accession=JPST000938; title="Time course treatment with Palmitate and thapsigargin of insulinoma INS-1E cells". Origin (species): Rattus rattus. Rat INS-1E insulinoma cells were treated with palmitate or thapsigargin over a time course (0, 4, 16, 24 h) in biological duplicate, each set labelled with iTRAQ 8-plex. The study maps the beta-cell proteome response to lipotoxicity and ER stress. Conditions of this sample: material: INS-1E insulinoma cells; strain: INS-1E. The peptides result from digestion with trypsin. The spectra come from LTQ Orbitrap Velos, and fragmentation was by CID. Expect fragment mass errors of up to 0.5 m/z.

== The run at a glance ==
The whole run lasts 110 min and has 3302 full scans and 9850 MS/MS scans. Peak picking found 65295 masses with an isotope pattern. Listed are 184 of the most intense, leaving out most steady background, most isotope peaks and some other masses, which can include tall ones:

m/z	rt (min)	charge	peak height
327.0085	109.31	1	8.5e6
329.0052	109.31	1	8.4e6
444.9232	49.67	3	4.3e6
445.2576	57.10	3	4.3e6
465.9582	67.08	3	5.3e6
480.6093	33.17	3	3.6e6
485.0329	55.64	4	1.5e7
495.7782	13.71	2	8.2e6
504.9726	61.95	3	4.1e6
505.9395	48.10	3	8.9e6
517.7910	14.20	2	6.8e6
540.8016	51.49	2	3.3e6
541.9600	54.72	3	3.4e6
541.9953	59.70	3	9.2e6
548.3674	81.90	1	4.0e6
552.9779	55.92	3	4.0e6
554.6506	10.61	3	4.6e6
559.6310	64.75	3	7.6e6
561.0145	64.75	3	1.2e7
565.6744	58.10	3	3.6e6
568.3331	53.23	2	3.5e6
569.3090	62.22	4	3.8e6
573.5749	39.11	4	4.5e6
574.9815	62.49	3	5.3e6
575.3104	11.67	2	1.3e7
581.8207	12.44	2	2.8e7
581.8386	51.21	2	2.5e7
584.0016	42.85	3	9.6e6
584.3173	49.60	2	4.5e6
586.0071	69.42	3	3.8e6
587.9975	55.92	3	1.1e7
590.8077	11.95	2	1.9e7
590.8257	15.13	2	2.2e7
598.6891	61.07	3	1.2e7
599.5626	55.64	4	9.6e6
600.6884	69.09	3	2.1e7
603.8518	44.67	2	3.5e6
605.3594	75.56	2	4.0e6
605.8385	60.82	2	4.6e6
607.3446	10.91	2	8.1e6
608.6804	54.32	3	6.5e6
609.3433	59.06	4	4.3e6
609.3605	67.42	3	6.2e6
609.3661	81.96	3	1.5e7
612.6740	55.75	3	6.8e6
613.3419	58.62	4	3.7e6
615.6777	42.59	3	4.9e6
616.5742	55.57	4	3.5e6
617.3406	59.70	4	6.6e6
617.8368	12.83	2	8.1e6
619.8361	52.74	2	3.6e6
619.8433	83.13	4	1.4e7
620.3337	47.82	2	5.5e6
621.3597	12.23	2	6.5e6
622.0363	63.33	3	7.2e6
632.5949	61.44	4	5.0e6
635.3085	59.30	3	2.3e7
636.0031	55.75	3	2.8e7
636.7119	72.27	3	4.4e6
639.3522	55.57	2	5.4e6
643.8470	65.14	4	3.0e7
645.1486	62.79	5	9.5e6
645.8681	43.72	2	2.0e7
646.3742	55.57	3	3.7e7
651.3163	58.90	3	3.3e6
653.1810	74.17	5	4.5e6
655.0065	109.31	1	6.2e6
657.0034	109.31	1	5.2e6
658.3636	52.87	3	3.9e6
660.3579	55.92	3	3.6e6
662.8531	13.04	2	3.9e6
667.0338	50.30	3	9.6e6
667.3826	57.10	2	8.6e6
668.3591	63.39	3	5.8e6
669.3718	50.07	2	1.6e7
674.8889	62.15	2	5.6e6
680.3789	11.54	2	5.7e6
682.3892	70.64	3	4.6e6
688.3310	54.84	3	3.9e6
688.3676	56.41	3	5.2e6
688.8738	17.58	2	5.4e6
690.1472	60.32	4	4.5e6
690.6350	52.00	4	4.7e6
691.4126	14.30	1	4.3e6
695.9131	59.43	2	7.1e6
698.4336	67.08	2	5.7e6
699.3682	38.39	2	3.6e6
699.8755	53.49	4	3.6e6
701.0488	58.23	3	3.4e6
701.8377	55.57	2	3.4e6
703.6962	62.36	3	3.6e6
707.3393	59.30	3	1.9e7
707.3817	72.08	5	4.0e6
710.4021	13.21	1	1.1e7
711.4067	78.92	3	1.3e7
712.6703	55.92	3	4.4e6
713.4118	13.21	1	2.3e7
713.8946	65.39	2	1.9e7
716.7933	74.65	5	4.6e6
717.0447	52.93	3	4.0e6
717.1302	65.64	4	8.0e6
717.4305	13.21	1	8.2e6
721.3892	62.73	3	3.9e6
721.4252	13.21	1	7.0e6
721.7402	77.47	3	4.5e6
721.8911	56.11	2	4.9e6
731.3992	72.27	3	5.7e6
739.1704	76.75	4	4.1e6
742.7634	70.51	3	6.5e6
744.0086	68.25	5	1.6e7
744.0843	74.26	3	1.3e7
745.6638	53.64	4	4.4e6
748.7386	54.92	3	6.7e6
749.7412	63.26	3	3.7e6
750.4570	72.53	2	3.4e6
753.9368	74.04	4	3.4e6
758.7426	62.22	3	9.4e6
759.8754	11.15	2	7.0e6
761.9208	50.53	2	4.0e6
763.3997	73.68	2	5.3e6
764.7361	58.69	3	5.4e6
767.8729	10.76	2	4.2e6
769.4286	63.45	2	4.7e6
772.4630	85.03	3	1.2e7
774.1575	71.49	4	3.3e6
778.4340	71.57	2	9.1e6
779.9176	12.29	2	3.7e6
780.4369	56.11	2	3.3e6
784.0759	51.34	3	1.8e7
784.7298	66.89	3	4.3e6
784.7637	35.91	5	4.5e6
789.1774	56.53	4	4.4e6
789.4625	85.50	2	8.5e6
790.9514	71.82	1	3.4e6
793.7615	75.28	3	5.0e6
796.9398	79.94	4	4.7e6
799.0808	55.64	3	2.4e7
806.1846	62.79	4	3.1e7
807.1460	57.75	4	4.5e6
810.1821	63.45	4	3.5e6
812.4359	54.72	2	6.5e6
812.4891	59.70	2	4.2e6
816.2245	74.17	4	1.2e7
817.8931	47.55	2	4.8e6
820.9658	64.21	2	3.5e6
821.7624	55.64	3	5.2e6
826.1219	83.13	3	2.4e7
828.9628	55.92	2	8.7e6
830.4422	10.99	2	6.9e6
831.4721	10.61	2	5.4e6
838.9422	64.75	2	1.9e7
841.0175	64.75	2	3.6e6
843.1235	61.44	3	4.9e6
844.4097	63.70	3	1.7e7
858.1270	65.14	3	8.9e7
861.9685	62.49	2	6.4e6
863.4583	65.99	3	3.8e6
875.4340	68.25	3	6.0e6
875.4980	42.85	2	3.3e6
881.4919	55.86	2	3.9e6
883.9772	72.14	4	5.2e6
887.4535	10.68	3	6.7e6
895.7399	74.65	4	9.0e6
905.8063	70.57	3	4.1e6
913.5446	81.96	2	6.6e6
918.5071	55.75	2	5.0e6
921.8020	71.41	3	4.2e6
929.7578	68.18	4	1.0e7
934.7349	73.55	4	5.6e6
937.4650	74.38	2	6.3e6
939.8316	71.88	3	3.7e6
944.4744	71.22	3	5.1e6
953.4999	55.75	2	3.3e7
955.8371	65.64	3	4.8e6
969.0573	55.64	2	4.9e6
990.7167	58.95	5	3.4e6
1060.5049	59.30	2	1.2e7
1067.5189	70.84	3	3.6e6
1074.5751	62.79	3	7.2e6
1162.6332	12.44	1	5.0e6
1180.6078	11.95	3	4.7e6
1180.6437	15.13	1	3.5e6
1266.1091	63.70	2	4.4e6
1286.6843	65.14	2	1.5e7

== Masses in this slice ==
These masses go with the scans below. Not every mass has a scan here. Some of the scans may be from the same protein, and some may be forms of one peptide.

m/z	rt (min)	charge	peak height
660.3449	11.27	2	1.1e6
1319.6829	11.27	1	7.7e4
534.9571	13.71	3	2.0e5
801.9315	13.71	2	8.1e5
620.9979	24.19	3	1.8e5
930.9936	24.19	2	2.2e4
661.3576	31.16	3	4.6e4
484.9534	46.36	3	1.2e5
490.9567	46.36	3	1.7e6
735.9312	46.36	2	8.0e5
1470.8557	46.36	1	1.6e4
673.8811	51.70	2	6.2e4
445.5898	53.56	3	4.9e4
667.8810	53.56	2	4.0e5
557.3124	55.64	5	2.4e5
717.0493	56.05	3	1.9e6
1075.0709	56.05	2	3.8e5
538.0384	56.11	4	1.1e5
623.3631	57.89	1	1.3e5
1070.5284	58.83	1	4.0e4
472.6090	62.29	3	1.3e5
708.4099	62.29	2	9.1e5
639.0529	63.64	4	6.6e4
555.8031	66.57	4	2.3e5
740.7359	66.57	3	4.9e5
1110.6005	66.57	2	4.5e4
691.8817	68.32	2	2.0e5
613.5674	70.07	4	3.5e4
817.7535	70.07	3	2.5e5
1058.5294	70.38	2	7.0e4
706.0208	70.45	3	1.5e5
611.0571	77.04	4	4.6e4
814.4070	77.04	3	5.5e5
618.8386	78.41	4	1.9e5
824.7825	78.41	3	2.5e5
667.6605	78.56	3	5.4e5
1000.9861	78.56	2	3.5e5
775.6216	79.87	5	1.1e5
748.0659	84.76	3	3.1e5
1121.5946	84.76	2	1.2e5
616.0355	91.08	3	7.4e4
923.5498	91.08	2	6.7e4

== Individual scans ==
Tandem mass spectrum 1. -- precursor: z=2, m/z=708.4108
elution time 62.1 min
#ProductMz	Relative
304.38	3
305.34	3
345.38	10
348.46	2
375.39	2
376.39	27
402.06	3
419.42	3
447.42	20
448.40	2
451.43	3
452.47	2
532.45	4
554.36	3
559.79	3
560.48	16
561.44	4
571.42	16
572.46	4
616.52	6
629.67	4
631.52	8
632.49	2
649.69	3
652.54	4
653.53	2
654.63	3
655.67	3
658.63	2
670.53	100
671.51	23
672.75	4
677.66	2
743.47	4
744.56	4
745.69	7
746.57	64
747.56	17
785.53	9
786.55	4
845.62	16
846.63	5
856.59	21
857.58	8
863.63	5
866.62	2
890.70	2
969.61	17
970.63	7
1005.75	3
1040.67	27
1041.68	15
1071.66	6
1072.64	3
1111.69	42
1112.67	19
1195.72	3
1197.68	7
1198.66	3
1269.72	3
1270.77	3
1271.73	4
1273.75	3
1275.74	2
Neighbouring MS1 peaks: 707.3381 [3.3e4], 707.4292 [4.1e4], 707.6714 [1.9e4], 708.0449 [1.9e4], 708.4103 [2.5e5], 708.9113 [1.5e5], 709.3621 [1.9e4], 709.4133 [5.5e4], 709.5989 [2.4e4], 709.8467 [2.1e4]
Peaks accounted for: y3 (345.38), a1 (348.46), b1 (376.39), a2 (419.42), b2 (447.42), b2 iso1 (448.40), a3 (532.45), y5-NH3 (554.36), b3 (560.48), b3 iso1 (561.44), y5 (571.42), y5 iso1 (572.46), b4 (631.52), b4 iso1 (632.49), y6-H2O (652.54), y6 (670.53), y6 iso1 (671.51), b5 (746.57), b5 iso1 (747.56), y7 (785.53), y7 iso1 (786.55), b6 (845.62), b6 iso1 (846.63), y8 (856.59), y8 iso1 (857.58), y9 (969.61), y9 iso1 (970.63), y10 (1040.67), y10 iso1 (1041.68), b8 (1071.66), b8 iso1 (1072.64)
Rank 1: (+304.21)-AALADVPELGR (prob. 0.99)

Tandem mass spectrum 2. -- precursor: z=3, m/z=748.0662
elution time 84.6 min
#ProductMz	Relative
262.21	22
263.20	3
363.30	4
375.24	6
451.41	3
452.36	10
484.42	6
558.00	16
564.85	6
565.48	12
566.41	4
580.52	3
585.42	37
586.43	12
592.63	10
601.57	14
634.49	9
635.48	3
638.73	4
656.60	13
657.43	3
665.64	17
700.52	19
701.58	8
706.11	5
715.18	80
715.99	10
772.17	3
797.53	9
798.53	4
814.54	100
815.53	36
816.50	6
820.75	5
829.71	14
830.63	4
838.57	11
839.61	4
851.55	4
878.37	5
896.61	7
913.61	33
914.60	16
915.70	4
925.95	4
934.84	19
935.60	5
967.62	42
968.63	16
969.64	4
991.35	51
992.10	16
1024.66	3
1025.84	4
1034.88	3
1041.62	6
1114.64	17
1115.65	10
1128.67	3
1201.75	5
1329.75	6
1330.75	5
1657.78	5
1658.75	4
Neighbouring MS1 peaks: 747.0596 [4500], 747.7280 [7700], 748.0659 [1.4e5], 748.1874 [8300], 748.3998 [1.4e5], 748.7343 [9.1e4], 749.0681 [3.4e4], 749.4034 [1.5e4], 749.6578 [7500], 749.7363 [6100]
Peaks accounted for: y2 (262.21), b3^2+ (363.30), y3 (375.24), b1 (452.36), b6^2+ (558.00), y10^2+ (564.85), b2 (565.48), b2 iso1 (566.41), y5 (585.42), y5 iso1 (586.43), b7^2+ (601.57), b8-H2O^2+ (656.60), b8^2+ (665.64), y6 (700.52), y6 iso1 (701.58), b9-H2O^2+ (706.11), b9^2+ (715.18), b10^2+ (772.17), y7-NH3 (797.53), y7-NH3 iso1 (798.53), y7 (814.54), y7 iso1 (815.53), b11^2+ (829.71), b4 (838.57), y8 (913.61), y8 iso1 (914.60), b13^2+ (934.84), b5 (967.62), b5 iso1 (968.63), b14^2+ (991.35), y9-NH3 (1024.66), b15-H2O^2+ (1025.84), b15^2+ (1034.88), y9 (1041.62), b6 (1114.64), b6 iso1 (1115.65), y10 (1128.67), b7 (1201.75), b8 (1329.75), b8 iso1 (1330.75), b11 (1657.78), b11 iso1 (1658.75)
Rank 1: (+304.21)-FLC(+57.02)LEFSQVNDPLISR (prob. 0.99)

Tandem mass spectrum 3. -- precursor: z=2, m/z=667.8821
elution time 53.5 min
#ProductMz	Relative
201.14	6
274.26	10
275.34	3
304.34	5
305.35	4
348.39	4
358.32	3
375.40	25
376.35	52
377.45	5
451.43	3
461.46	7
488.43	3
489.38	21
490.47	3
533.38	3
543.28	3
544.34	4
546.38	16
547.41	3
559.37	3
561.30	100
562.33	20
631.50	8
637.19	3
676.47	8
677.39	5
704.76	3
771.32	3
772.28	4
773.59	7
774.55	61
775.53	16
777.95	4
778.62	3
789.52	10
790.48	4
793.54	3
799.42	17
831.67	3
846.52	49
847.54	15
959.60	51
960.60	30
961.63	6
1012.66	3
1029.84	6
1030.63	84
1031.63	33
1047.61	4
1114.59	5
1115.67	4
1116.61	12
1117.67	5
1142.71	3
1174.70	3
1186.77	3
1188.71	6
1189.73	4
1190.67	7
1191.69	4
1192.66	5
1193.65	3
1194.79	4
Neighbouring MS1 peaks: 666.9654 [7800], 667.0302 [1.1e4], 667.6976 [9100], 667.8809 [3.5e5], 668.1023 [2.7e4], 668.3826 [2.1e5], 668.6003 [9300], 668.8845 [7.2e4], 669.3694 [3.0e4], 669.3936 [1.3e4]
Peaks accounted for: a1 (348.39), y3-NH3 (358.32), y3 (375.40), b1 (376.35), b1 iso1 (377.45), a2 (461.46), b2 (489.38), b2 iso1 (490.47), y5-H2O (543.28), y5-NH3 (544.34), b3 (546.38), b3 iso1 (547.41), y5 (561.30), y5 iso1 (562.33), a4 (631.50), y6 (676.47), y6 iso1 (677.39), b5 (774.55), b5 iso1 (775.53), y7 (789.52), y7 iso1 (790.48), b6 (831.67), y8 (846.52), y8 iso1 (847.54), y9 (959.60), b8 (1047.61), b9-H2O (1142.71)
Rank 1: (+304.21)-ALGLDGESIR (prob. 0.99)

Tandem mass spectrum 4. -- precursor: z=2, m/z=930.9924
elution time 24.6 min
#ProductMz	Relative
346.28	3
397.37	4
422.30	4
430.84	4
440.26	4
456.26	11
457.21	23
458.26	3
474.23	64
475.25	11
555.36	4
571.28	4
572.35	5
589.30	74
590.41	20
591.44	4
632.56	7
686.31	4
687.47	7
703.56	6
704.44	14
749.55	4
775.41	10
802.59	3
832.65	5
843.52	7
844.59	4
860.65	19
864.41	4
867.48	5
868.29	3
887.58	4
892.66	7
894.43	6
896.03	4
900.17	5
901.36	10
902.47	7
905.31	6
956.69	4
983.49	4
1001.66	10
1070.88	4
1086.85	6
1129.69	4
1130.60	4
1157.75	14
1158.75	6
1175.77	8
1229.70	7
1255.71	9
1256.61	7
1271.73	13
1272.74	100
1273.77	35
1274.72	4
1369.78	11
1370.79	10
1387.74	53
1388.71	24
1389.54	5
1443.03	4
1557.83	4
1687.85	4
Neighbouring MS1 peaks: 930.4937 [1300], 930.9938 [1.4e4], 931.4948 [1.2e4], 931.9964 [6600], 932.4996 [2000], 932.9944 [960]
Peaks accounted for: y3 (346.28), y4-H2O (456.26), y4-NH3 (457.21), y4 (474.23), y4 iso1 (475.25), y5-H2O (571.28), y5-NH3 (572.35), y5 (589.30), y5 iso1 (590.41), b3 (632.56), y6-H2O (686.31), y6-NH3 (687.47), a4 (703.56), y6 (704.44), y7 (775.41), a5 (832.65), b5-NH3 (843.52), b5-NH3 iso1 (844.59), b5 (860.65), b6-NH3 (956.69), y9-H2O (983.49), y9 (1001.66), b7 (1086.85), a8 (1129.69), y10 (1130.60), b8 (1157.75), b8 iso1 (1158.75), y11 (1229.70), b9-NH3 (1255.71), b9-NH3 iso1 (1256.61), b9 (1272.74), b9 iso1 (1273.77), b10-H2O (1369.78), b10 (1387.74), b10 iso1 (1388.71)
Rank 1: (+304.21)-NGRVEIIAN(+0.98)DQGNR (prob. 0.99)

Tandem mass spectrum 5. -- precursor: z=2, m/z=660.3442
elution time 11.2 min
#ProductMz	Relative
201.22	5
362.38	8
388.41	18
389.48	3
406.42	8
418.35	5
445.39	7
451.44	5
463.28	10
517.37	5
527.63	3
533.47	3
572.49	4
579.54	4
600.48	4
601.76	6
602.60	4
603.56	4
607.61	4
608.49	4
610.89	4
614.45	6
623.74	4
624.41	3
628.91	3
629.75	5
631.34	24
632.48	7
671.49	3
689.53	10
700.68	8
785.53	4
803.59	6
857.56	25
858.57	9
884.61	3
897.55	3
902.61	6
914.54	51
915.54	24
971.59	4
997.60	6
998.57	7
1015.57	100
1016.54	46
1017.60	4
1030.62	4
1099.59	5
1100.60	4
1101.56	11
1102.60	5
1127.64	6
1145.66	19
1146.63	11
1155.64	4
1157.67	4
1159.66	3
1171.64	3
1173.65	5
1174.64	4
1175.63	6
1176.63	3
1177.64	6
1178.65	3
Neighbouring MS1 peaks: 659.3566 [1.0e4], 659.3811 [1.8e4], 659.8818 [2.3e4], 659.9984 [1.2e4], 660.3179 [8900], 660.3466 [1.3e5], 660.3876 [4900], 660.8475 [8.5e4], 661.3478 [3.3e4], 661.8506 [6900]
Peaks accounted for: b1 (406.42), y3 (418.35), b2-H2O (445.39), b2 (463.28), y4 (517.37), y5-NH3 (614.45), y5 (631.34), y5 iso1 (632.48), b4-H2O (671.49), b4 (689.53), b5-H2O (785.53), b5 (803.59), y7 (857.56), y7 iso1 (858.57), b6-H2O (884.61), y8-NH3 (897.55), b6 (902.61), y8 (914.54), y8 iso1 (915.54), b7 (1030.62), b8-H2O (1127.64), b8 (1145.66), b8 iso1 (1146.63)
Rank 1: (+304.21)-TGPENVQDR (prob. 0.99)

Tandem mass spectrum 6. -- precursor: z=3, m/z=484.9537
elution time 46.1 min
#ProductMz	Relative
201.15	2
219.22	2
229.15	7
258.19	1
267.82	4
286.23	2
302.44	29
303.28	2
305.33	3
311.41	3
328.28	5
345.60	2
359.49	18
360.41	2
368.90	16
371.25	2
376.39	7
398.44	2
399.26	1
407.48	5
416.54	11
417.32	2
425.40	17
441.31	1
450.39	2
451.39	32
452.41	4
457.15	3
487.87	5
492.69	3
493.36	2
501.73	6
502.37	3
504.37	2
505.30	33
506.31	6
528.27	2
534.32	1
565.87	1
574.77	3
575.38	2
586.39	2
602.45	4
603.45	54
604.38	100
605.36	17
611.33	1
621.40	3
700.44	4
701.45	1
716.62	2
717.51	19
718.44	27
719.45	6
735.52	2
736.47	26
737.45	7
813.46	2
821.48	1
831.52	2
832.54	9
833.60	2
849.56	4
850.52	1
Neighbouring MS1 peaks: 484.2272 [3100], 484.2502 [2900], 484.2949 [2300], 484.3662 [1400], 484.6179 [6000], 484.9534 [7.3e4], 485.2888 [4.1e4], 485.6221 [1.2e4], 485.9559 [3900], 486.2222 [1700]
Peaks accounted for: y2^2+ (267.82), b4^2+ (359.49), y4^2+ (368.90), b1 (376.39), y5-H2O^2+ or b5^2+ (416.54), y5^2+ (425.40), y1 (451.39), y1 iso1 (452.41), b2 (505.30), b2 iso1 (506.31), y3-H2O (603.45), b3 (604.38), b3 iso1 (605.36), y3 (621.40), b4 (717.51), y4-H2O (718.44), y4 (736.47), y4 iso1 (737.45), y5-H2O (831.52), b5 (832.54), b5 iso1 (833.60), y5 (849.56), y5 iso1 (850.52)
Rank 1: (+304.21)-AEVLDST(-18.01)K(+304.21) (prob. 0.80); (+304.21)-AEVLDS(-18.01)TK(+304.21) (prob. 0.05)
Same sequence; the site is what is uncertain.

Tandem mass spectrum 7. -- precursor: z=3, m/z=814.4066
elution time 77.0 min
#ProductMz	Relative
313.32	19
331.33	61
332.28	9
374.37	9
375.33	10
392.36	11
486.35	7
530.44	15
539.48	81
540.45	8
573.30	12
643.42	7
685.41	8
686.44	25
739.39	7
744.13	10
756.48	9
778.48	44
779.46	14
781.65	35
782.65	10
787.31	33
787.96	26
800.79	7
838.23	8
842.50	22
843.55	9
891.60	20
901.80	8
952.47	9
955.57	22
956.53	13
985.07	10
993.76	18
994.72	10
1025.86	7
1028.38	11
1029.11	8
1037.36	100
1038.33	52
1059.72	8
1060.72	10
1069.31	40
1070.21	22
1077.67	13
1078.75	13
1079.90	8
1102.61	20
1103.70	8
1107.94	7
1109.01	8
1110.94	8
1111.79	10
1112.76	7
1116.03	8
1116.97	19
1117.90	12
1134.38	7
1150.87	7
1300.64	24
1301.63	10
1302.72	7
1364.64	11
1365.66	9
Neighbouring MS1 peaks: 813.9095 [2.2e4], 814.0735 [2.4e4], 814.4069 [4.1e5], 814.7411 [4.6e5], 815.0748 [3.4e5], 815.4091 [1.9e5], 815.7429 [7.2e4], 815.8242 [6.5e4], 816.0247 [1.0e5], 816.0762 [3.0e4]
Peaks accounted for: y2-H2O (313.32), y2 (331.33), b1 (392.36), y4-NH3 (486.35), y9-H2O^2+ (530.44), y9^2+ (539.48), y6-H2O (685.41), y6-NH3 (686.44), y12^2+ (744.13), y13^2+ (800.79), b5 (842.50), b5 iso1 (843.55), y15^2+ (901.80), y16^2+ (952.47), b6 (955.57), b6 iso1 (956.53), y17^2+ (1025.86), y9-H2O (1059.72), y9 (1077.67), b7 (1102.61), b7 iso1 (1103.70), b17^2+ (1134.38), b9 (1364.64), b9 iso1 (1365.66)
Rank 1: (+304.21)-SM(+15.99)TSDIFFDNFIISGDRR (prob. 0.99)

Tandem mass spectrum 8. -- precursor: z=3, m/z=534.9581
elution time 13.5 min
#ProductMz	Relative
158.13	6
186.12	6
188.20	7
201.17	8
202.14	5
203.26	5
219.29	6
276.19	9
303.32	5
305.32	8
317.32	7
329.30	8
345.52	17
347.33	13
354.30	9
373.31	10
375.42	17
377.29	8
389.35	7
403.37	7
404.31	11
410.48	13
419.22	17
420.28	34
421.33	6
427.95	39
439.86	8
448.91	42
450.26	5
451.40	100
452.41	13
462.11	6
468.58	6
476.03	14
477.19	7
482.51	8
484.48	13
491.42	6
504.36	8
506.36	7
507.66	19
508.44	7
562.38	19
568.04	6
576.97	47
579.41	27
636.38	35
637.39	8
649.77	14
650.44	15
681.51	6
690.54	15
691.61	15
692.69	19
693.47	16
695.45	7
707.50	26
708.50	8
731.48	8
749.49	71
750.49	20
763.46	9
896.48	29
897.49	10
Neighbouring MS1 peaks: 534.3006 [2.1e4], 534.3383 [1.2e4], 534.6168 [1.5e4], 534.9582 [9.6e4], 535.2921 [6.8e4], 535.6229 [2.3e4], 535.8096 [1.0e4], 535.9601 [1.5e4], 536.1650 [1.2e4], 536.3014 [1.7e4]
Peaks accounted for: y3^2+ (354.30), b4^2+ (375.42), b1 (420.28), b1 iso1 (421.33), y4^2+ (427.95), b5-H2O^2+ (439.86), b5^2+ (448.91), y1 (451.40), y1 iso1 (452.41), y5^2+ (484.48), y2-NH3 (562.38), b7^2+ (576.97), y2 (579.41), b3 (636.38), b3 iso1 (637.39), y3 (707.50), y3 iso1 (708.50), b4-H2O (731.48), b4 (749.49), b4 iso1 (750.49), b5 (896.48), b5 iso1 (897.49)
Rank 1: (+304.21)-DSEIM(+15.99)QQK(+304.21) (prob. 0.99)

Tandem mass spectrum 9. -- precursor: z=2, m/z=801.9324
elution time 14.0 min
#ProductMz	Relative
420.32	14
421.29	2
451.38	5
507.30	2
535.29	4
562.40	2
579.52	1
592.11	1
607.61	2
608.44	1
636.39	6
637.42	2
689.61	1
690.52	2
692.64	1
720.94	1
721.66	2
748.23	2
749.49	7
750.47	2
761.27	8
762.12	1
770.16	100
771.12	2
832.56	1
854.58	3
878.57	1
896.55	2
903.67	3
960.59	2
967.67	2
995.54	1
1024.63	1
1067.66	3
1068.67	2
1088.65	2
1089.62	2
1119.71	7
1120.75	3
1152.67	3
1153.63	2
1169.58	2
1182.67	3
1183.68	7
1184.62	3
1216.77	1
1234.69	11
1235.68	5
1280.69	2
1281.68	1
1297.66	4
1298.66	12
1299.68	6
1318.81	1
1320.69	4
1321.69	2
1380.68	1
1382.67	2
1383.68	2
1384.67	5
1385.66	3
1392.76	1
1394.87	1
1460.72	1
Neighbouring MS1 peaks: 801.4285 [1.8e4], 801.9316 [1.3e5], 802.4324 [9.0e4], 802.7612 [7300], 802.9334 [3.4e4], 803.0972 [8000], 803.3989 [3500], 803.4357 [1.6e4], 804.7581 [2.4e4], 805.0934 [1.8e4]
Same neutral mass as scan 8, in a different charge state. The peaks in common include that scan's b1, b3, b4, b5 and y1.
Peaks accounted for: b1 (420.32), b1 iso1 (421.29), y1 (451.38), y2-NH3 (562.40), b3 (636.39), b3 iso1 (637.42), y3-NH3 (690.52), b4 (749.49), b4 iso1 (750.47), y4 (854.58), b5 (896.55), y5 (967.67), b7 (1152.67), b7 iso1 (1153.63), y7 (1183.68), y7 iso1 (1184.62)
Rank 1: (+304.21)-DSEIM(+15.99)QQK(+304.21) (prob. 0.99)

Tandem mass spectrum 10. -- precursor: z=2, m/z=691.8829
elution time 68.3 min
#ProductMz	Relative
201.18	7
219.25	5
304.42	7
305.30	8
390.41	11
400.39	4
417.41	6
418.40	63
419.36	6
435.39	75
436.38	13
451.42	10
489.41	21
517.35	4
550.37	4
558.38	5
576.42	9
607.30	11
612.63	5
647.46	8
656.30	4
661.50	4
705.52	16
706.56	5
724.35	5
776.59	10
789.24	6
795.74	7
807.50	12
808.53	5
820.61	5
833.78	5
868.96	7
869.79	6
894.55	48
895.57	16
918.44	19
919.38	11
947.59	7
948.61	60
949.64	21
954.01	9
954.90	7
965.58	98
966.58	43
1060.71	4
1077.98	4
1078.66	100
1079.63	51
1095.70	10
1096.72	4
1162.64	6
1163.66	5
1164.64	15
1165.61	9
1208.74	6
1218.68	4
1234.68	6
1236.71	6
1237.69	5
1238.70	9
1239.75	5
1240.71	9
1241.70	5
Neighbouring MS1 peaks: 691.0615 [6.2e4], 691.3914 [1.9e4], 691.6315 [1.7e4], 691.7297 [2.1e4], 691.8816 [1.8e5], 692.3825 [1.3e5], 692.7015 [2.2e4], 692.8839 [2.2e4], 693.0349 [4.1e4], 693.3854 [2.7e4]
Peaks accounted for: y5^2+ (304.42), a1 (390.41), y3-H2O (417.41), b1 (418.40), b1 iso1 (419.36), y3 (435.39), y3 iso1 (436.38), b2 (489.41), y4 (550.37), b3-H2O (558.38), b3 (576.42), y5 (607.30), y6-NH3 (661.50), b4 (705.52), b4 iso1 (706.56), b5 (776.59), y7 (807.50), y7 iso1 (808.53), y8 (894.55), y8 iso1 (895.57), y9-H2O (947.59), b7 (948.61), b7 iso1 (949.64), y9 (965.58), y9 iso1 (966.58), b8 (1095.70), b8 iso1 (1096.72), b9 (1208.74)
Rank 1: (+304.21)-LASEAGDFLR (prob. 0.99)

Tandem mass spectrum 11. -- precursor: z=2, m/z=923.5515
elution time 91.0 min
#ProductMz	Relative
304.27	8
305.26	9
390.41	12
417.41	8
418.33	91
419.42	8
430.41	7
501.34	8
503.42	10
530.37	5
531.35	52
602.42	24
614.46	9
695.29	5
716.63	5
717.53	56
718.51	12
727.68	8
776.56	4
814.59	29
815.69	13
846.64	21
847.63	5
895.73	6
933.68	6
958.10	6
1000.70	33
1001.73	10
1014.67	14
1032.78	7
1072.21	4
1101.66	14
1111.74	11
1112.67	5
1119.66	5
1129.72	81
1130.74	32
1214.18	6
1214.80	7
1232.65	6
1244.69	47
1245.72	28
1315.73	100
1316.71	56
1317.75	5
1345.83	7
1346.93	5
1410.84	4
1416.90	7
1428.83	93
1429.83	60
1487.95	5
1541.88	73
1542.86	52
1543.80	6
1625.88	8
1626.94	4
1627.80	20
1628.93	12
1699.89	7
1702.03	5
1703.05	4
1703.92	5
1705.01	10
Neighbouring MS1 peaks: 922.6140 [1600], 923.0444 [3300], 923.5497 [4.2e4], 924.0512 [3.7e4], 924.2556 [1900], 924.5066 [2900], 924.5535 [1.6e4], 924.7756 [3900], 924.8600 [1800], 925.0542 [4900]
Peaks accounted for: a1 (390.41), b1 (418.33), b1 iso1 (419.42), y4 (430.41), y5 (501.34), a2 (503.42), b2 (531.35), b3 (602.42), y6 (614.46), b4 (717.53), b4 iso1 (718.51), y8 (814.59), y8 iso1 (815.69), b5 (846.64), b5 iso1 (847.63), y9-H2O (895.73), b6 (933.68), y10 (1000.70), y10 iso1 (1001.73), b7-H2O (1014.67), b7 (1032.78), b8-H2O (1101.66), y11-H2O (1111.74), b8 (1119.66), y11 (1129.72), y11 iso1 (1130.74), b9-H2O (1214.80), b9 (1232.65), y12 (1244.69), y12 iso1 (1245.72), y13 (1315.73), y13 iso1 (1316.71), b10 (1345.83), b10 iso1 (1346.93), y14-H2O (1410.84), b11 (1416.90), y14 (1428.83), y14 iso1 (1429.83), b12 (1487.95)
Rank 1: (+304.21)-LIADESVSLLAAALR (prob. 0.99)

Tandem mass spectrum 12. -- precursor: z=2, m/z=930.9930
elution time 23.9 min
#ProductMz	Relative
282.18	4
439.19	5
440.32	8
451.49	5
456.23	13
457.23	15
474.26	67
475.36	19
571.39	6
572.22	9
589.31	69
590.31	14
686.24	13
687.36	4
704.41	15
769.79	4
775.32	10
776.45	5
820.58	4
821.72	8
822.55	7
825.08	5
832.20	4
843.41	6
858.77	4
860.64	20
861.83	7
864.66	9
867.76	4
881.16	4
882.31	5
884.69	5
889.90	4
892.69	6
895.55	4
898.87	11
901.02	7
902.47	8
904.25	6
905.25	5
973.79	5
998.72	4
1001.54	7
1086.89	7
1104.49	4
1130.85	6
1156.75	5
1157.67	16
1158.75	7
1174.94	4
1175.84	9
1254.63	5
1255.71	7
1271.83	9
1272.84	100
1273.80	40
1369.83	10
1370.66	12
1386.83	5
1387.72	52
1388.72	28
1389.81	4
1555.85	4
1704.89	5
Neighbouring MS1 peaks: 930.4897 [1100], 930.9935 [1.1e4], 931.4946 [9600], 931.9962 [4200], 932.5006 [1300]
The same precursor as scan 4. Recurring here: that scan's b8, b9, b10, y4, y5, y6, y7 and y9.
Peaks accounted for: y4-H2O (456.23), y4-NH3 (457.23), y4 (474.26), y4 iso1 (475.36), y5-H2O (571.39), y5-NH3 (572.22), y5 (589.31), y5 iso1 (590.31), y6-H2O (686.24), y6 (704.41), y7 (775.32), y7 iso1 (776.45), b5-NH3 (843.41), b5 (860.64), b5 iso1 (861.83), b6 (973.79), y9 (1001.54), b7 (1086.89), b8 (1157.67), b8 iso1 (1158.75), b9-H2O (1254.63), b9-NH3 (1255.71), b9 (1272.84), b9 iso1 (1273.80), b10-H2O (1369.83), b10-NH3 (1370.66), b10 (1387.72), b10 iso1 (1388.72), b12-NH3 (1555.85)
Rank 1: (+304.21)-NGRVEIIAN(+0.98)DQGNR (prob. 0.99)

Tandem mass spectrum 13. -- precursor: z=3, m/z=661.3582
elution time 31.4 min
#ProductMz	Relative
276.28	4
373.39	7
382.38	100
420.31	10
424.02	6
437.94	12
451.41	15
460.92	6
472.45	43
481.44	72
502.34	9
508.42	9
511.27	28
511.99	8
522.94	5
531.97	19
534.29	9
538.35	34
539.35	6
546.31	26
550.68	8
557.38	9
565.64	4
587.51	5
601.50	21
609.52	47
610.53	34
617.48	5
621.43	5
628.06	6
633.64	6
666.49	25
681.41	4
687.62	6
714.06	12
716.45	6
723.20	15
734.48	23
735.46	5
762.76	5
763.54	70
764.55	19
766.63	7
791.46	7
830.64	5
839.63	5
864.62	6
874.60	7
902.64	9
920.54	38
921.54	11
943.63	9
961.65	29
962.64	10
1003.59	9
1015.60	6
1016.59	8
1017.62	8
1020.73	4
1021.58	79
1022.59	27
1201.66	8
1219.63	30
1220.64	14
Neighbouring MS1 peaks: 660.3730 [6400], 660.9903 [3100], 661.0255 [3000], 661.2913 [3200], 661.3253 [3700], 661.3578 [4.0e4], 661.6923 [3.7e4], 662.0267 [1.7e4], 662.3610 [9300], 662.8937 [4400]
Peaks accounted for: y5^2+ (382.38), y1 (451.41), b7^2+ (460.92), y7-H2O^2+ (472.45), y7^2+ (481.44), b8-H2O^2+ (502.34), b8^2+ (511.27), y8-H2O^2+ (522.94), y8^2+ (531.97), b3 (534.29), y2 (538.35), y2 iso1 (539.35), y9-H2O^2+ (587.51), b10-H2O^2+ (601.50), y3 (609.52), b4 (621.43), y4 (666.49), y11^2+ (681.41), b12^2+ (687.62), b13-H2O^2+ (714.06), b13^2+ (723.20), b5 (734.48), b5 iso1 (735.46), y5 (763.54), y5 iso1 (764.55), b14^2+ (766.63), b6 (791.46), y6 (864.62), b7 (920.54), b7 iso1 (921.54), y7-H2O (943.63), y7 (961.65), y7 iso1 (962.64), b8-H2O (1003.59), b8 (1021.58), b8 iso1 (1022.59), b10-H2O (1201.66), b10 (1219.63), b10 iso1 (1220.64)
Rank 1: (+304.21)-GGDSIGETPTPGASK(+304.21) (prob. 0.99)

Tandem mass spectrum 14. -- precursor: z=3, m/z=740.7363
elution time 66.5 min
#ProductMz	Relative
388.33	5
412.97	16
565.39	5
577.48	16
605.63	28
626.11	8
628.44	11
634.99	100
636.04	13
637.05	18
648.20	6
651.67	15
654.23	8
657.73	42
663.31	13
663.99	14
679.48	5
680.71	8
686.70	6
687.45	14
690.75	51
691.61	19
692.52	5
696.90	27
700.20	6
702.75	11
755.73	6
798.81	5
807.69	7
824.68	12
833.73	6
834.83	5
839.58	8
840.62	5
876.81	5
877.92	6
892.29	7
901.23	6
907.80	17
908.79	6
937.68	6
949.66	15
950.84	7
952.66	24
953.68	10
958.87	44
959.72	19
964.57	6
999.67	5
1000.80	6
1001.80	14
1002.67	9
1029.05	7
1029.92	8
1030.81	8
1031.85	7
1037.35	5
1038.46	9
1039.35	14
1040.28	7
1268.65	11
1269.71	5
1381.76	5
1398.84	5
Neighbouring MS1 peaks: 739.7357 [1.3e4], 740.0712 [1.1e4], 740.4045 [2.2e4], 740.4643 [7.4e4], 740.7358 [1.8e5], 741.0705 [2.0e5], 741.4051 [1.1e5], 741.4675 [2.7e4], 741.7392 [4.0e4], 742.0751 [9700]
Peaks accounted for: b4^2+ (412.97), b7^2+ (577.48), b8-H2O^2+ (626.11), b8^2+ (634.99), b4 (824.68), y5 (839.58), y5 iso1 (840.62), b10^2+ (907.80), b5 (937.68), y6 (952.66), y6 iso1 (953.68), b8 (1268.65), b8 iso1 (1269.71), b9 (1381.76)
Rank 1: (+304.21)-TFRDISEDLK(+304.21)SSVD (prob. 0.99)

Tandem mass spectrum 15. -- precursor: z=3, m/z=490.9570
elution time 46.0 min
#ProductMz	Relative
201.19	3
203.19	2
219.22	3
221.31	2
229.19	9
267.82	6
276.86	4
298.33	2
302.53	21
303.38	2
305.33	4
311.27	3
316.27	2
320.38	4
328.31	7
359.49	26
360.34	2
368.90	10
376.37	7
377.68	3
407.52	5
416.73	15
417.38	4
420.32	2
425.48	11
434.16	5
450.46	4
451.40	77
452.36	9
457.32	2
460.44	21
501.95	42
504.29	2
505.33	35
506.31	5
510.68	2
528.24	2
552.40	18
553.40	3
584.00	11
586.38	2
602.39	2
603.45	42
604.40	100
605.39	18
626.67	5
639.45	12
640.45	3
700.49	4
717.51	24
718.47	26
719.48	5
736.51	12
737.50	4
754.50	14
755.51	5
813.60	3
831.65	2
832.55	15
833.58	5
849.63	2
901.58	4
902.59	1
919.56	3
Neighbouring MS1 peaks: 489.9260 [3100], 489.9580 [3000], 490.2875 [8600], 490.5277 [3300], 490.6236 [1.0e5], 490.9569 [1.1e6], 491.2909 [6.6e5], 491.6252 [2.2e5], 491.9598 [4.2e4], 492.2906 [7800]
Peaks accounted for: y2^2+ (276.86), y3^2+ (320.38), b4^2+ (359.49), y4-H2O^2+ (368.90), b1 (376.37), b5^2+ (416.73), y5-H2O^2+ (425.48), y1 (451.40), y1 iso1 (452.36), b6^2+ (460.44), b7-H2O^2+ (501.95), b2 (505.33), b2 iso1 (506.31), y2 (552.40), y2 iso1 (553.40), b3 (604.40), b3 iso1 (605.39), y3 (639.45), y3 iso1 (640.45), b4 (717.51), y4-H2O (736.51), y4 (754.50), y4 iso1 (755.51), b5 (832.55), b5 iso1 (833.58), b6-H2O (901.58), b6-H2O iso1 (902.59), b6 (919.56)
Rank 1: (+304.21)-AEVLDSTK(+304.21) (prob. 0.99)

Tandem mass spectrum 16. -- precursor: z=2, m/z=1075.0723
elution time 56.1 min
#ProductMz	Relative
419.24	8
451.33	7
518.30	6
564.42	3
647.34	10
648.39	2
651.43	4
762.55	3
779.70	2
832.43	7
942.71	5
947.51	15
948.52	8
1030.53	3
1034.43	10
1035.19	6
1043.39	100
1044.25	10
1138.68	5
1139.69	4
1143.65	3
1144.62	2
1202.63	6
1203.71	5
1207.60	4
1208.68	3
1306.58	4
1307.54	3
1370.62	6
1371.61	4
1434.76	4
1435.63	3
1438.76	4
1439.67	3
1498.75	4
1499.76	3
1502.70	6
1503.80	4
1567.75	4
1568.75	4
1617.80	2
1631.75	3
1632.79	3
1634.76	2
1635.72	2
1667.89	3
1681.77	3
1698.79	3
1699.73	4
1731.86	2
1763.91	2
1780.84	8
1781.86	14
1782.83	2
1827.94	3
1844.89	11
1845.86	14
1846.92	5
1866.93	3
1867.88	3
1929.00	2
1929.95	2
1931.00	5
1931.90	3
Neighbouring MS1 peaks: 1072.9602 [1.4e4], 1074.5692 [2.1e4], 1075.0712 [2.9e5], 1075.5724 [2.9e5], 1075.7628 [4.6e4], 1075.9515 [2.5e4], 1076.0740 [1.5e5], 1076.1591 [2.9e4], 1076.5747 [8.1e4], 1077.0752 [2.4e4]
Peaks accounted for: b1 (419.24), y1 (451.33), b2 (518.30), y2 (564.42), b3 (647.34), b3 iso1 (648.39), y3 (651.43), b5 (832.43), b6 (947.51), b6 iso1 (948.52), y7 (1202.63), y7 iso1 (1203.71), b8 (1207.60), b8 iso1 (1208.68), b9 (1370.62), b9 iso1 (1371.61), b10 (1498.75), b10 iso1 (1499.76), y10 (1502.70), y10 iso1 (1503.80), b11-H2O (1567.75), b11-NH3 (1568.75), y11 (1631.75), y11 iso1 (1632.79), b12-NH3 (1681.77), b12 (1698.79)
Rank 1: (+304.21)-NVEGQDM(+15.99)LYQSLK(+304.21) (prob. 0.99)

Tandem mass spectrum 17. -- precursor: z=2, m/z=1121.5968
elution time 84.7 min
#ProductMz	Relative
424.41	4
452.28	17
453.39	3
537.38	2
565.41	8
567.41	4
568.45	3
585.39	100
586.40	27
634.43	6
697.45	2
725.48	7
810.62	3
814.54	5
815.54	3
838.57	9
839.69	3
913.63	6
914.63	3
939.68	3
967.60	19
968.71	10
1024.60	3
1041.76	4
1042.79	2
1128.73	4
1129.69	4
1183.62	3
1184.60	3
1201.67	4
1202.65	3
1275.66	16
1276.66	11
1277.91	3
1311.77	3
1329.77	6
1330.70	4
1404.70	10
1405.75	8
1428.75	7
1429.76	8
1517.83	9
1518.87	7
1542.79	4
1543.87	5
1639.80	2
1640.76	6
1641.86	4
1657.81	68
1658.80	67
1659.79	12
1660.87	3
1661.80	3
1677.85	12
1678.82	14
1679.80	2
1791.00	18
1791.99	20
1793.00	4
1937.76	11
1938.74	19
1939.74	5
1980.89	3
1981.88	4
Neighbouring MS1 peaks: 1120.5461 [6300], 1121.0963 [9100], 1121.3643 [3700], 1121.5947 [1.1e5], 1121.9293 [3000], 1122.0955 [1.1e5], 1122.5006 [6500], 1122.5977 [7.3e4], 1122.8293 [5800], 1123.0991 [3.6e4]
Same neutral mass as scan 2, at another charge and at about the same time. Recurring here: that scan's b5, b7, b8, b11, y5, y7, y8 and y10.
Peaks accounted for: a1 (424.41), b1 (452.28), b1 iso1 (453.39), a2 (537.38), b2 (565.41), y5-H2O (567.41), y5 (585.39), y5 iso1 (586.40), a3 (697.45), b3 (725.48), a4 (810.62), y7 (814.54), y7 iso1 (815.54), b4 (838.57), b4 iso1 (839.69), y8 (913.63), y8 iso1 (914.63), a5 (939.68), b5 (967.60), b5 iso1 (968.71), y9-NH3 (1024.60), y10 (1128.73), b7-H2O (1183.62), b7 (1201.67), b7 iso1 (1202.65), y11 (1275.66), y11 iso1 (1276.66), b8-H2O (1311.77), b8 (1329.77), b8 iso1 (1330.70), y12 (1404.70), y12 iso1 (1405.75), b9 (1428.75), b9 iso1 (1429.76), y13 (1517.83), y13 iso1 (1518.87), b10 (1542.79), b11-H2O (1639.80), b11-NH3 (1640.76), b11-NH3 iso1 (1641.86), b11 (1657.81), b11 iso1 (1658.80), y14 (1677.85), y14 iso1 (1678.82), y15 (1791.00), y15 iso1 (1791.99)
Rank 1: (+304.21)-FLC(+57.02)LEFSQVNDPLISR (prob. 0.99)

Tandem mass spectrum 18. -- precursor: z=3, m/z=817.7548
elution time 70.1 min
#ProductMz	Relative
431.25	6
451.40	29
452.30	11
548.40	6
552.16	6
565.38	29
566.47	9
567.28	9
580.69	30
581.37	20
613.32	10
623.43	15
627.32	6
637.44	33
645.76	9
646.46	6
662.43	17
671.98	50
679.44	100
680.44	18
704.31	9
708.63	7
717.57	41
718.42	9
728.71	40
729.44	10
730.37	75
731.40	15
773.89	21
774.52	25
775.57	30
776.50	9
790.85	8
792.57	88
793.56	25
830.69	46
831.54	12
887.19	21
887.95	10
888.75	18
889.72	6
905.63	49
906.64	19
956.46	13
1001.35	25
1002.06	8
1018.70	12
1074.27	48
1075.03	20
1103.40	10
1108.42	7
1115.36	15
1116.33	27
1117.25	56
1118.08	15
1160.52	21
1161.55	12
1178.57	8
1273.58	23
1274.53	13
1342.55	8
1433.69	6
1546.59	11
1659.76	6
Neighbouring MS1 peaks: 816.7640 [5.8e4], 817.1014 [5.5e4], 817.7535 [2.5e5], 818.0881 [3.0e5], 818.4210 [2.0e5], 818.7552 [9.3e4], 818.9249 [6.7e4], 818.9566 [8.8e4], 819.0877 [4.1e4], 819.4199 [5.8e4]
Peaks accounted for: y1 (451.40), y2-NH3 (548.40), y2 (565.38), y2 iso1 (566.47), b2 (567.28), b7^2+ (580.69), b8^2+ (637.44), y8^2+ (646.46), y3-NH3 (662.43), y3 (679.44), y3 iso1 (680.44), b9^2+ (717.57), b3 (730.37), b3 iso1 (731.40), b10^2+ (773.89), y4-H2O (774.52), y4-NH3 (775.57), y4-NH3 iso1 (776.50), y4 (792.57), y4 iso1 (793.56), b11^2+ (830.69), b12^2+ (887.19), y5 (905.63), y5 iso1 (906.64), b5 (956.46), b14^2+ (1001.35), y6 (1018.70), b6 (1103.40), b7 (1160.52), b7 iso1 (1161.55), y7 (1178.57), b8 (1273.58), b8 iso1 (1274.53), b9 (1433.69), b10 (1546.59), b11 (1659.76)
Rank 1: (+304.21)-M(+15.99)DYPEM(+15.99)GLC(+57.02)IIINNK(+304.21) (prob. 0.99)

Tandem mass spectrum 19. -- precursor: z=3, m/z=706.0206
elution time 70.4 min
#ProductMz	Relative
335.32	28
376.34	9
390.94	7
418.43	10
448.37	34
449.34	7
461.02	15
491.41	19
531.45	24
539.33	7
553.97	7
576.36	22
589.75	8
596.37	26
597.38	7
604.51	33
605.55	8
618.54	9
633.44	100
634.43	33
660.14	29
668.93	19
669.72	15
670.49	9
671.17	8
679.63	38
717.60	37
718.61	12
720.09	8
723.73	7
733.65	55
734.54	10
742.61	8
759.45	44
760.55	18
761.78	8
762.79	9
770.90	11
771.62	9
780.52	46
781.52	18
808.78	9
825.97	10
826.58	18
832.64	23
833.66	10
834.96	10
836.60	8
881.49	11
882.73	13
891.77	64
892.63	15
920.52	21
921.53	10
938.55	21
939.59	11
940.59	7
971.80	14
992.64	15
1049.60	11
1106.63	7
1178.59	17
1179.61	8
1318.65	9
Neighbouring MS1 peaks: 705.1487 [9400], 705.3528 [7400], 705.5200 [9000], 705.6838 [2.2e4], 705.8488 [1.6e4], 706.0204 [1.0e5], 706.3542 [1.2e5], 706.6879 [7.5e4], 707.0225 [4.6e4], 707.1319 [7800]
Peaks accounted for: y2 (335.32), y6^2+ (390.94), y3 (448.37), y3 iso1 (449.34), y8-H2O^2+ (461.02), b2 (491.41), y10-H2O^2+ (553.97), y4 (576.36), b3 (604.51), b3 iso1 (605.55), b9^2+ (618.54), y5 (633.44), y5 iso1 (634.43), b10-H2O^2+ (660.14), b10^2+ (668.93), b4 (717.60), b4 iso1 (718.61), b11-H2O^2+ (733.65), b11^2+ (742.61), b12^2+ (770.90), y6 (780.52), y6 iso1 (781.52), b13-H2O^2+ (825.97), b5 (832.64), b5 iso1 (833.66), b13^2+ (834.96), y7 (881.49), b14-H2O^2+ (882.73), b14^2+ (891.77), y8-H2O (920.52), y8-H2O iso1 (921.53), y8 (938.55), y8 iso1 (939.59), b15^2+ (971.80), b6 (992.64), b7 or y9-H2O (1049.60), y10-H2O (1106.63), b8 (1178.59), b8 iso1 (1179.61)
Rank 1: (+304.21)-SVLLDC(+57.02)GEGTFGQLC(+57.02)R (prob. 0.99)

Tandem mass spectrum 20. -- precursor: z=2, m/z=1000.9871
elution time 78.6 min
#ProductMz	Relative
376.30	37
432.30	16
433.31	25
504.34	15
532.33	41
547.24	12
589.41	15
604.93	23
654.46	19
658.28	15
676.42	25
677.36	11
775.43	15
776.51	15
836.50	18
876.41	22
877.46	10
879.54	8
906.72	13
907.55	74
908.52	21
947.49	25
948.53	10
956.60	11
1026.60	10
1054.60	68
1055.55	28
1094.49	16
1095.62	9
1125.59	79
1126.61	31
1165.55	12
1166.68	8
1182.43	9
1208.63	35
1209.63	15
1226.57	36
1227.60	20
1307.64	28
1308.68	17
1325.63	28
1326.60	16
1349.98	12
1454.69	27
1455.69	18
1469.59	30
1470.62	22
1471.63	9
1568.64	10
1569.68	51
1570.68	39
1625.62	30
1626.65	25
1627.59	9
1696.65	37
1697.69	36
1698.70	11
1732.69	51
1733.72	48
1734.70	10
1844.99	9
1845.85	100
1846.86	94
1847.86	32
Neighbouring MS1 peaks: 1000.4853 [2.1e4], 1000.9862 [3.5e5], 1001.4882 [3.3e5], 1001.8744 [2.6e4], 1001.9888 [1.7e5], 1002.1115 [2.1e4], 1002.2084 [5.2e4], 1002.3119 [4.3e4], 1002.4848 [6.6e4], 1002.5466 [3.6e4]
Peaks accounted for: b1 (376.30), y3 (432.30), b2 (433.31), a3 (504.34), b3 (532.33), y4 (547.24), b4 (589.41), y11-H2O^2+ (654.46), b5-H2O or y5-H2O (658.28), b5 or y5 (676.42), y6 (775.43), b6 (836.50), y7 (876.41), y7 iso1 (877.46), a7 (879.54), b7 (907.55), b7 iso1 (908.52), y8 (947.49), y8 iso1 (948.53), b8 (1054.60), b8 iso1 (1055.55), y9 (1094.49), y9 iso1 (1095.62), b9 (1125.59), b9 iso1 (1126.61), y10 (1165.55), y10 iso1 (1166.68), b10-H2O (1208.63), b10-H2O iso1 (1209.63), b10 (1226.57), b10 iso1 (1227.60), b11-H2O (1307.64), b11-H2O iso1 (1308.68), y11 or b11 (1325.63), b12 (1454.69), b12 iso1 (1455.69), y13 (1469.59), y13 iso1 (1470.62), y14 (1568.64), b13 (1569.68), b13 iso1 (1570.68), y15 (1625.62), y15 iso1 (1626.65), b14 (1732.69), b14 iso1 (1733.72), b15 (1845.85), b15 iso1 (1846.86)
Rank 1: (+304.21)-AGVGSC(+57.02)AFATVEDYLH (prob. 0.99)

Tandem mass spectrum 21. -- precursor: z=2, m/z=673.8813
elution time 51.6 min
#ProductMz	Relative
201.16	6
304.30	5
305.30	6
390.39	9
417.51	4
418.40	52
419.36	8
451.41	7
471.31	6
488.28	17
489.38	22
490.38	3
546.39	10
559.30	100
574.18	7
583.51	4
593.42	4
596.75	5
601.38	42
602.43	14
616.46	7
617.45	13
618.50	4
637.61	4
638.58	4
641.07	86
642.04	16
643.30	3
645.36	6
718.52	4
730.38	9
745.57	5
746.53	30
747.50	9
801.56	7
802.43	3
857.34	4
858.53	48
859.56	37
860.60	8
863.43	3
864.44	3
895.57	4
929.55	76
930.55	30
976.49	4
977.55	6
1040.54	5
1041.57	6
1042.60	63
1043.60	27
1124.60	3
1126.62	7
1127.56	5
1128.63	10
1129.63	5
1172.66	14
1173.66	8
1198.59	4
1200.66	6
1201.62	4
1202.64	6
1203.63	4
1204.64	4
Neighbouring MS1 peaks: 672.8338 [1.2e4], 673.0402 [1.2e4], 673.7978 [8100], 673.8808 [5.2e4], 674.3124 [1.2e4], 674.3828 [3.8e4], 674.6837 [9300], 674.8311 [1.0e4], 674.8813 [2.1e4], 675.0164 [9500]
Peaks accounted for: a1 (390.39), b1 (418.40), b1 iso1 (419.36), y4 (488.28), b2 (489.38), b2 iso1 (490.38), b3 (546.39), y5 (601.38), y5 iso1 (602.43), b4 (617.45), b4 iso1 (618.50), a5 (718.52), y6 (730.38), b5 (746.53), b5 iso1 (747.50), y7 (801.56), y7 iso1 (802.43), y8 (858.53), y9 (929.55), y9 iso1 (930.55), b9 (1172.66), b9 iso1 (1173.66)
Rank 1: (+304.21)-LAGAELPTDR (prob. 0.99)

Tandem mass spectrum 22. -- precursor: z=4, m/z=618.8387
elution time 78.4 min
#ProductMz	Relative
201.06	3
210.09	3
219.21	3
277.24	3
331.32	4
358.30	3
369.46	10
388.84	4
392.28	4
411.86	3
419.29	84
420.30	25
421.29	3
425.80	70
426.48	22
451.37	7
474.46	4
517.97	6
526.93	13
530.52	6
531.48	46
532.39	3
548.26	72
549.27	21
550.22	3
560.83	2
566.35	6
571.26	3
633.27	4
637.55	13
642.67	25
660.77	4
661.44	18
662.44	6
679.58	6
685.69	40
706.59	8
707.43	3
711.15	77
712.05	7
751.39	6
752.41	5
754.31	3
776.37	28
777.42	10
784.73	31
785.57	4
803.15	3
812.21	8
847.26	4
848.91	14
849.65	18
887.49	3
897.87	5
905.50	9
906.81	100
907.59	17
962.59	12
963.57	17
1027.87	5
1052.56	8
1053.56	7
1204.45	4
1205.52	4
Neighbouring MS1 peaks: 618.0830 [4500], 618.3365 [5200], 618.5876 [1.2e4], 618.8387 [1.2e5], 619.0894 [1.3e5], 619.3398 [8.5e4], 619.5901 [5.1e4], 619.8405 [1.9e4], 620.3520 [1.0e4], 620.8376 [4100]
Peaks accounted for: y5^2+ (331.32), b1^2+ (369.46), y6^2+ (388.84), y3 (419.29), y3 iso1 (420.30), b2^2+ (425.80), b3^2+ (474.46), y8^2+ (526.93), b4^2+ (531.48), y4 (548.26), y4 iso1 (549.27), b6^2+ (637.55), y5 (661.44), y5 iso1 (662.44), y11^2+ (706.59), b7^2+ (711.15), y6 (776.37), y6 iso1 (777.42), b8^2+ (784.73), b9^2+ (848.91), y7-H2O (887.49), y7 (905.50), b10^2+ (906.81), y8 (1052.56)
Rank 1: (+304.21)-K(+304.21)IPNPDFFEDLEPFR (prob. 0.99)

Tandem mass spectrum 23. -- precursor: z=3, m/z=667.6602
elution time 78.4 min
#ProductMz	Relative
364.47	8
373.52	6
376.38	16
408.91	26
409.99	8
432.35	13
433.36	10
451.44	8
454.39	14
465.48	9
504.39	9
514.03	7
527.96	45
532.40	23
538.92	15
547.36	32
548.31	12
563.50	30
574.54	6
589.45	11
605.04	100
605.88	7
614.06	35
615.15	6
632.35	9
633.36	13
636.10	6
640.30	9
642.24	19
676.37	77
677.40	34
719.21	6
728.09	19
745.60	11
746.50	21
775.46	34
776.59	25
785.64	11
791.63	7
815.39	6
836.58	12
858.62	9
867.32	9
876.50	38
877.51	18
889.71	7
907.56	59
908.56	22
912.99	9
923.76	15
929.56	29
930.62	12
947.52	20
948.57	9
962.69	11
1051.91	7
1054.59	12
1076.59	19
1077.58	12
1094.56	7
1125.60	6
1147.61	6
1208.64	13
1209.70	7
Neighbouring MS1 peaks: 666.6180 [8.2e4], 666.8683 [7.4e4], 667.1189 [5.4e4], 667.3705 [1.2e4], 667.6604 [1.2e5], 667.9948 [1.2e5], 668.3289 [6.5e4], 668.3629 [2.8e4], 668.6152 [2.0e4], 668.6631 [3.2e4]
The same neutral mass as scan 20, at another charge and at about the same time. Recurring here: scan 20's b8, b9, y3, y4, y6, y7, y8 and y9.
Peaks accounted for: b1 (376.38), y3 (432.35), y8-H2O^2+ (465.48), a3 (504.39), b8^2+ (527.96), b3 (532.40), y9-H2O^2+ (538.92), y4 (547.36), y4 iso1 (548.31), b9^2+ (563.50), y10-H2O^2+ (574.54), b4 (589.45), b10-H2O^2+ (605.04), b10^2+ (614.06), y5 (676.37), y5 iso1 (677.40), b12^2+ (728.09), y6 (775.46), b13^2+ (785.64), b6 (836.58), b14^2+ (867.32), y7 (876.50), y7 iso1 (877.51), b7 (907.56), b7 iso1 (908.56), b15^2+ (923.76), y8-H2O (929.56), y8-H2O iso1 (930.62), y8 (947.52), y8 iso1 (948.57), b8 (1054.59), y9-H2O (1076.59), y9-H2O iso1 (1077.58), y9 (1094.56), b9 (1125.60), y10-H2O (1147.61), b10-H2O (1208.64), b10-H2O iso1 (1209.70)
Rank 1: (+304.21)-AGVGSC(+57.02)AFATVEDYLH (prob. 0.99)

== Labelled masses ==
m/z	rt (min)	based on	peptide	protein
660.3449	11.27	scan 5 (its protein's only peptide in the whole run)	(+304.21)-TGPENVQDR	Ranbp2 (rests on one peptide)
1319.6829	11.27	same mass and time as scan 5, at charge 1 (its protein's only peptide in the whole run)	(+304.21)-TGPENVQDR	Ranbp2 (rests on one peptide)
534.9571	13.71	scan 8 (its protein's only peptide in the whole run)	(+304.21)-DSEIM(+15.99)QQK(+304.21)	Serf1 (rests on one peptide)
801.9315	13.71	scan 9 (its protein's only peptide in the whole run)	(+304.21)-DSEIM(+15.99)QQK(+304.21)	Serf1 (rests on one peptide)
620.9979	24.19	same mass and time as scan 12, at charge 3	(+304.21)-NGRVEIIAN(+0.98)DQGNR	Hspa5
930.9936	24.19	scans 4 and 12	(+304.21)-NGRVEIIAN(+0.98)DQGNR	Hspa5
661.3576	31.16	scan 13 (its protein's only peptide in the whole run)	(+304.21)-GGDSIGETPTPGASK(+304.21)	Sf3b1 (rests on one peptide)
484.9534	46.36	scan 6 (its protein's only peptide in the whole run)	(+304.21)-AEVLDST(-18.01)K(+304.21) (site uncertain)	Uqcrfs1 (rests on one peptide)
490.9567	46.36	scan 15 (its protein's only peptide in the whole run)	(+304.21)-AEVLDSTK(+304.21)	Uqcrfs1 (rests on one peptide)
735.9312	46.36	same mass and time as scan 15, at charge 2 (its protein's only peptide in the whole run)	(+304.21)-AEVLDSTK(+304.21)	Uqcrfs1 (rests on one peptide)
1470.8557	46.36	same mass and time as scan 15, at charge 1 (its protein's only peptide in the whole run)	(+304.21)-AEVLDSTK(+304.21)	Uqcrfs1 (rests on one peptide)
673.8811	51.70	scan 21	(+304.21)-LAGAELPTDR	Sts
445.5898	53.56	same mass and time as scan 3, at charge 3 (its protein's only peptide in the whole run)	(+304.21)-ALGLDGESIR	Zc3h7b (rests on one peptide)
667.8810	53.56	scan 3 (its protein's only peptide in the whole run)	(+304.21)-ALGLDGESIR	Zc3h7b (rests on one peptide)
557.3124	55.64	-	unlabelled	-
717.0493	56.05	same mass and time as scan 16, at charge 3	(+304.21)-NVEGQDM(+15.99)LYQSLK(+304.21)	Ap2b1
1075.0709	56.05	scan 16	(+304.21)-NVEGQDM(+15.99)LYQSLK(+304.21)	Ap2b1
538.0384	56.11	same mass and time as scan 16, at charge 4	(+304.21)-NVEGQDM(+15.99)LYQSLK(+304.21)	Ap2b1
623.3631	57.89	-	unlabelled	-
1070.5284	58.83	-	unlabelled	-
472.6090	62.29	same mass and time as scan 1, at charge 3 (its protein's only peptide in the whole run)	(+304.21)-AALADVPELGR	Gbe1 (rests on one peptide)
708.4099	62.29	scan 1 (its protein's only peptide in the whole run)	(+304.21)-AALADVPELGR	Gbe1 (rests on one peptide)
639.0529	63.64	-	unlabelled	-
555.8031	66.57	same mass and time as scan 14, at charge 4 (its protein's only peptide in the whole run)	(+304.21)-TFRDISEDLK(+304.21)SSVD	Tmem245 (rests on one peptide)
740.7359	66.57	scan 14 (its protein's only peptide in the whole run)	(+304.21)-TFRDISEDLK(+304.21)SSVD	Tmem245 (rests on one peptide)
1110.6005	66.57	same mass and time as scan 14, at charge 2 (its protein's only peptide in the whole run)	(+304.21)-TFRDISEDLK(+304.21)SSVD	Tmem245 (rests on one peptide)
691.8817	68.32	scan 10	(+304.21)-LASEAGDFLR	Sts
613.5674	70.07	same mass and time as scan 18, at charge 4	(+304.21)-M(+15.99)DYPEM(+15.99)GLC(+57.02)IIINNK(+304.21)	Casp3
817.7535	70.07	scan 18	(+304.21)-M(+15.99)DYPEM(+15.99)GLC(+57.02)IIINNK(+304.21)	Casp3
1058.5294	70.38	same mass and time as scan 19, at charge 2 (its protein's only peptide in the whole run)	(+304.21)-SVLLDC(+57.02)GEGTFGQLC(+57.02)R	Elac2 (rests on one peptide)
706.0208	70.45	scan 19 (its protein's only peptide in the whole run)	(+304.21)-SVLLDC(+57.02)GEGTFGQLC(+57.02)R	Elac2 (rests on one peptide)
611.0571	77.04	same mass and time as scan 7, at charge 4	(+304.21)-SM(+15.99)TSDIFFDNFIISGDRR	Canx
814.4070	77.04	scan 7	(+304.21)-SM(+15.99)TSDIFFDNFIISGDRR	Canx
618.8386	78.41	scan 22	(+304.21)-K(+304.21)IPNPDFFEDLEPFR	Canx
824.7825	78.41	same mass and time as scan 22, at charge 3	(+304.21)-K(+304.21)IPNPDFFEDLEPFR	Canx
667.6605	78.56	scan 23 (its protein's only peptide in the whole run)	(+304.21)-AGVGSC(+57.02)AFATVEDYLH	Ranbp9 (rests on one peptide)
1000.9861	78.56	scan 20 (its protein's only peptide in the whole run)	(+304.21)-AGVGSC(+57.02)AFATVEDYLH	Ranbp9 (rests on one peptide)
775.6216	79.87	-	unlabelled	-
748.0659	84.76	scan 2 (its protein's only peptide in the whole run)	(+304.21)-FLC(+57.02)LEFSQVNDPLISR	Coq5 (rests on one peptide)
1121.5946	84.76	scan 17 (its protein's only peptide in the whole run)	(+304.21)-FLC(+57.02)LEFSQVNDPLISR	Coq5 (rests on one peptide)
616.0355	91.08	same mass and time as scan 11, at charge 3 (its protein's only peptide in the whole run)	(+304.21)-LIADESVSLLAAALR	Mthfd1l (rests on one peptide)
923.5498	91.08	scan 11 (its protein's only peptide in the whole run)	(+304.21)-LIADESVSLLAAALR	Mthfd1l (rests on one peptide)

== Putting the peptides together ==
- Scans 7 and 22: 2 peptides of Calnexin (Canx, P35565, Rattus norvegicus). These scans cover residues 402-416 and 429-446 of its 591 residues.
- Scans 10 and 21: 2 peptides of Steryl-sulfatase (Sts, P15589, Rattus norvegicus). These scans cover residues 263-272 and 409-418 of its 577 residues.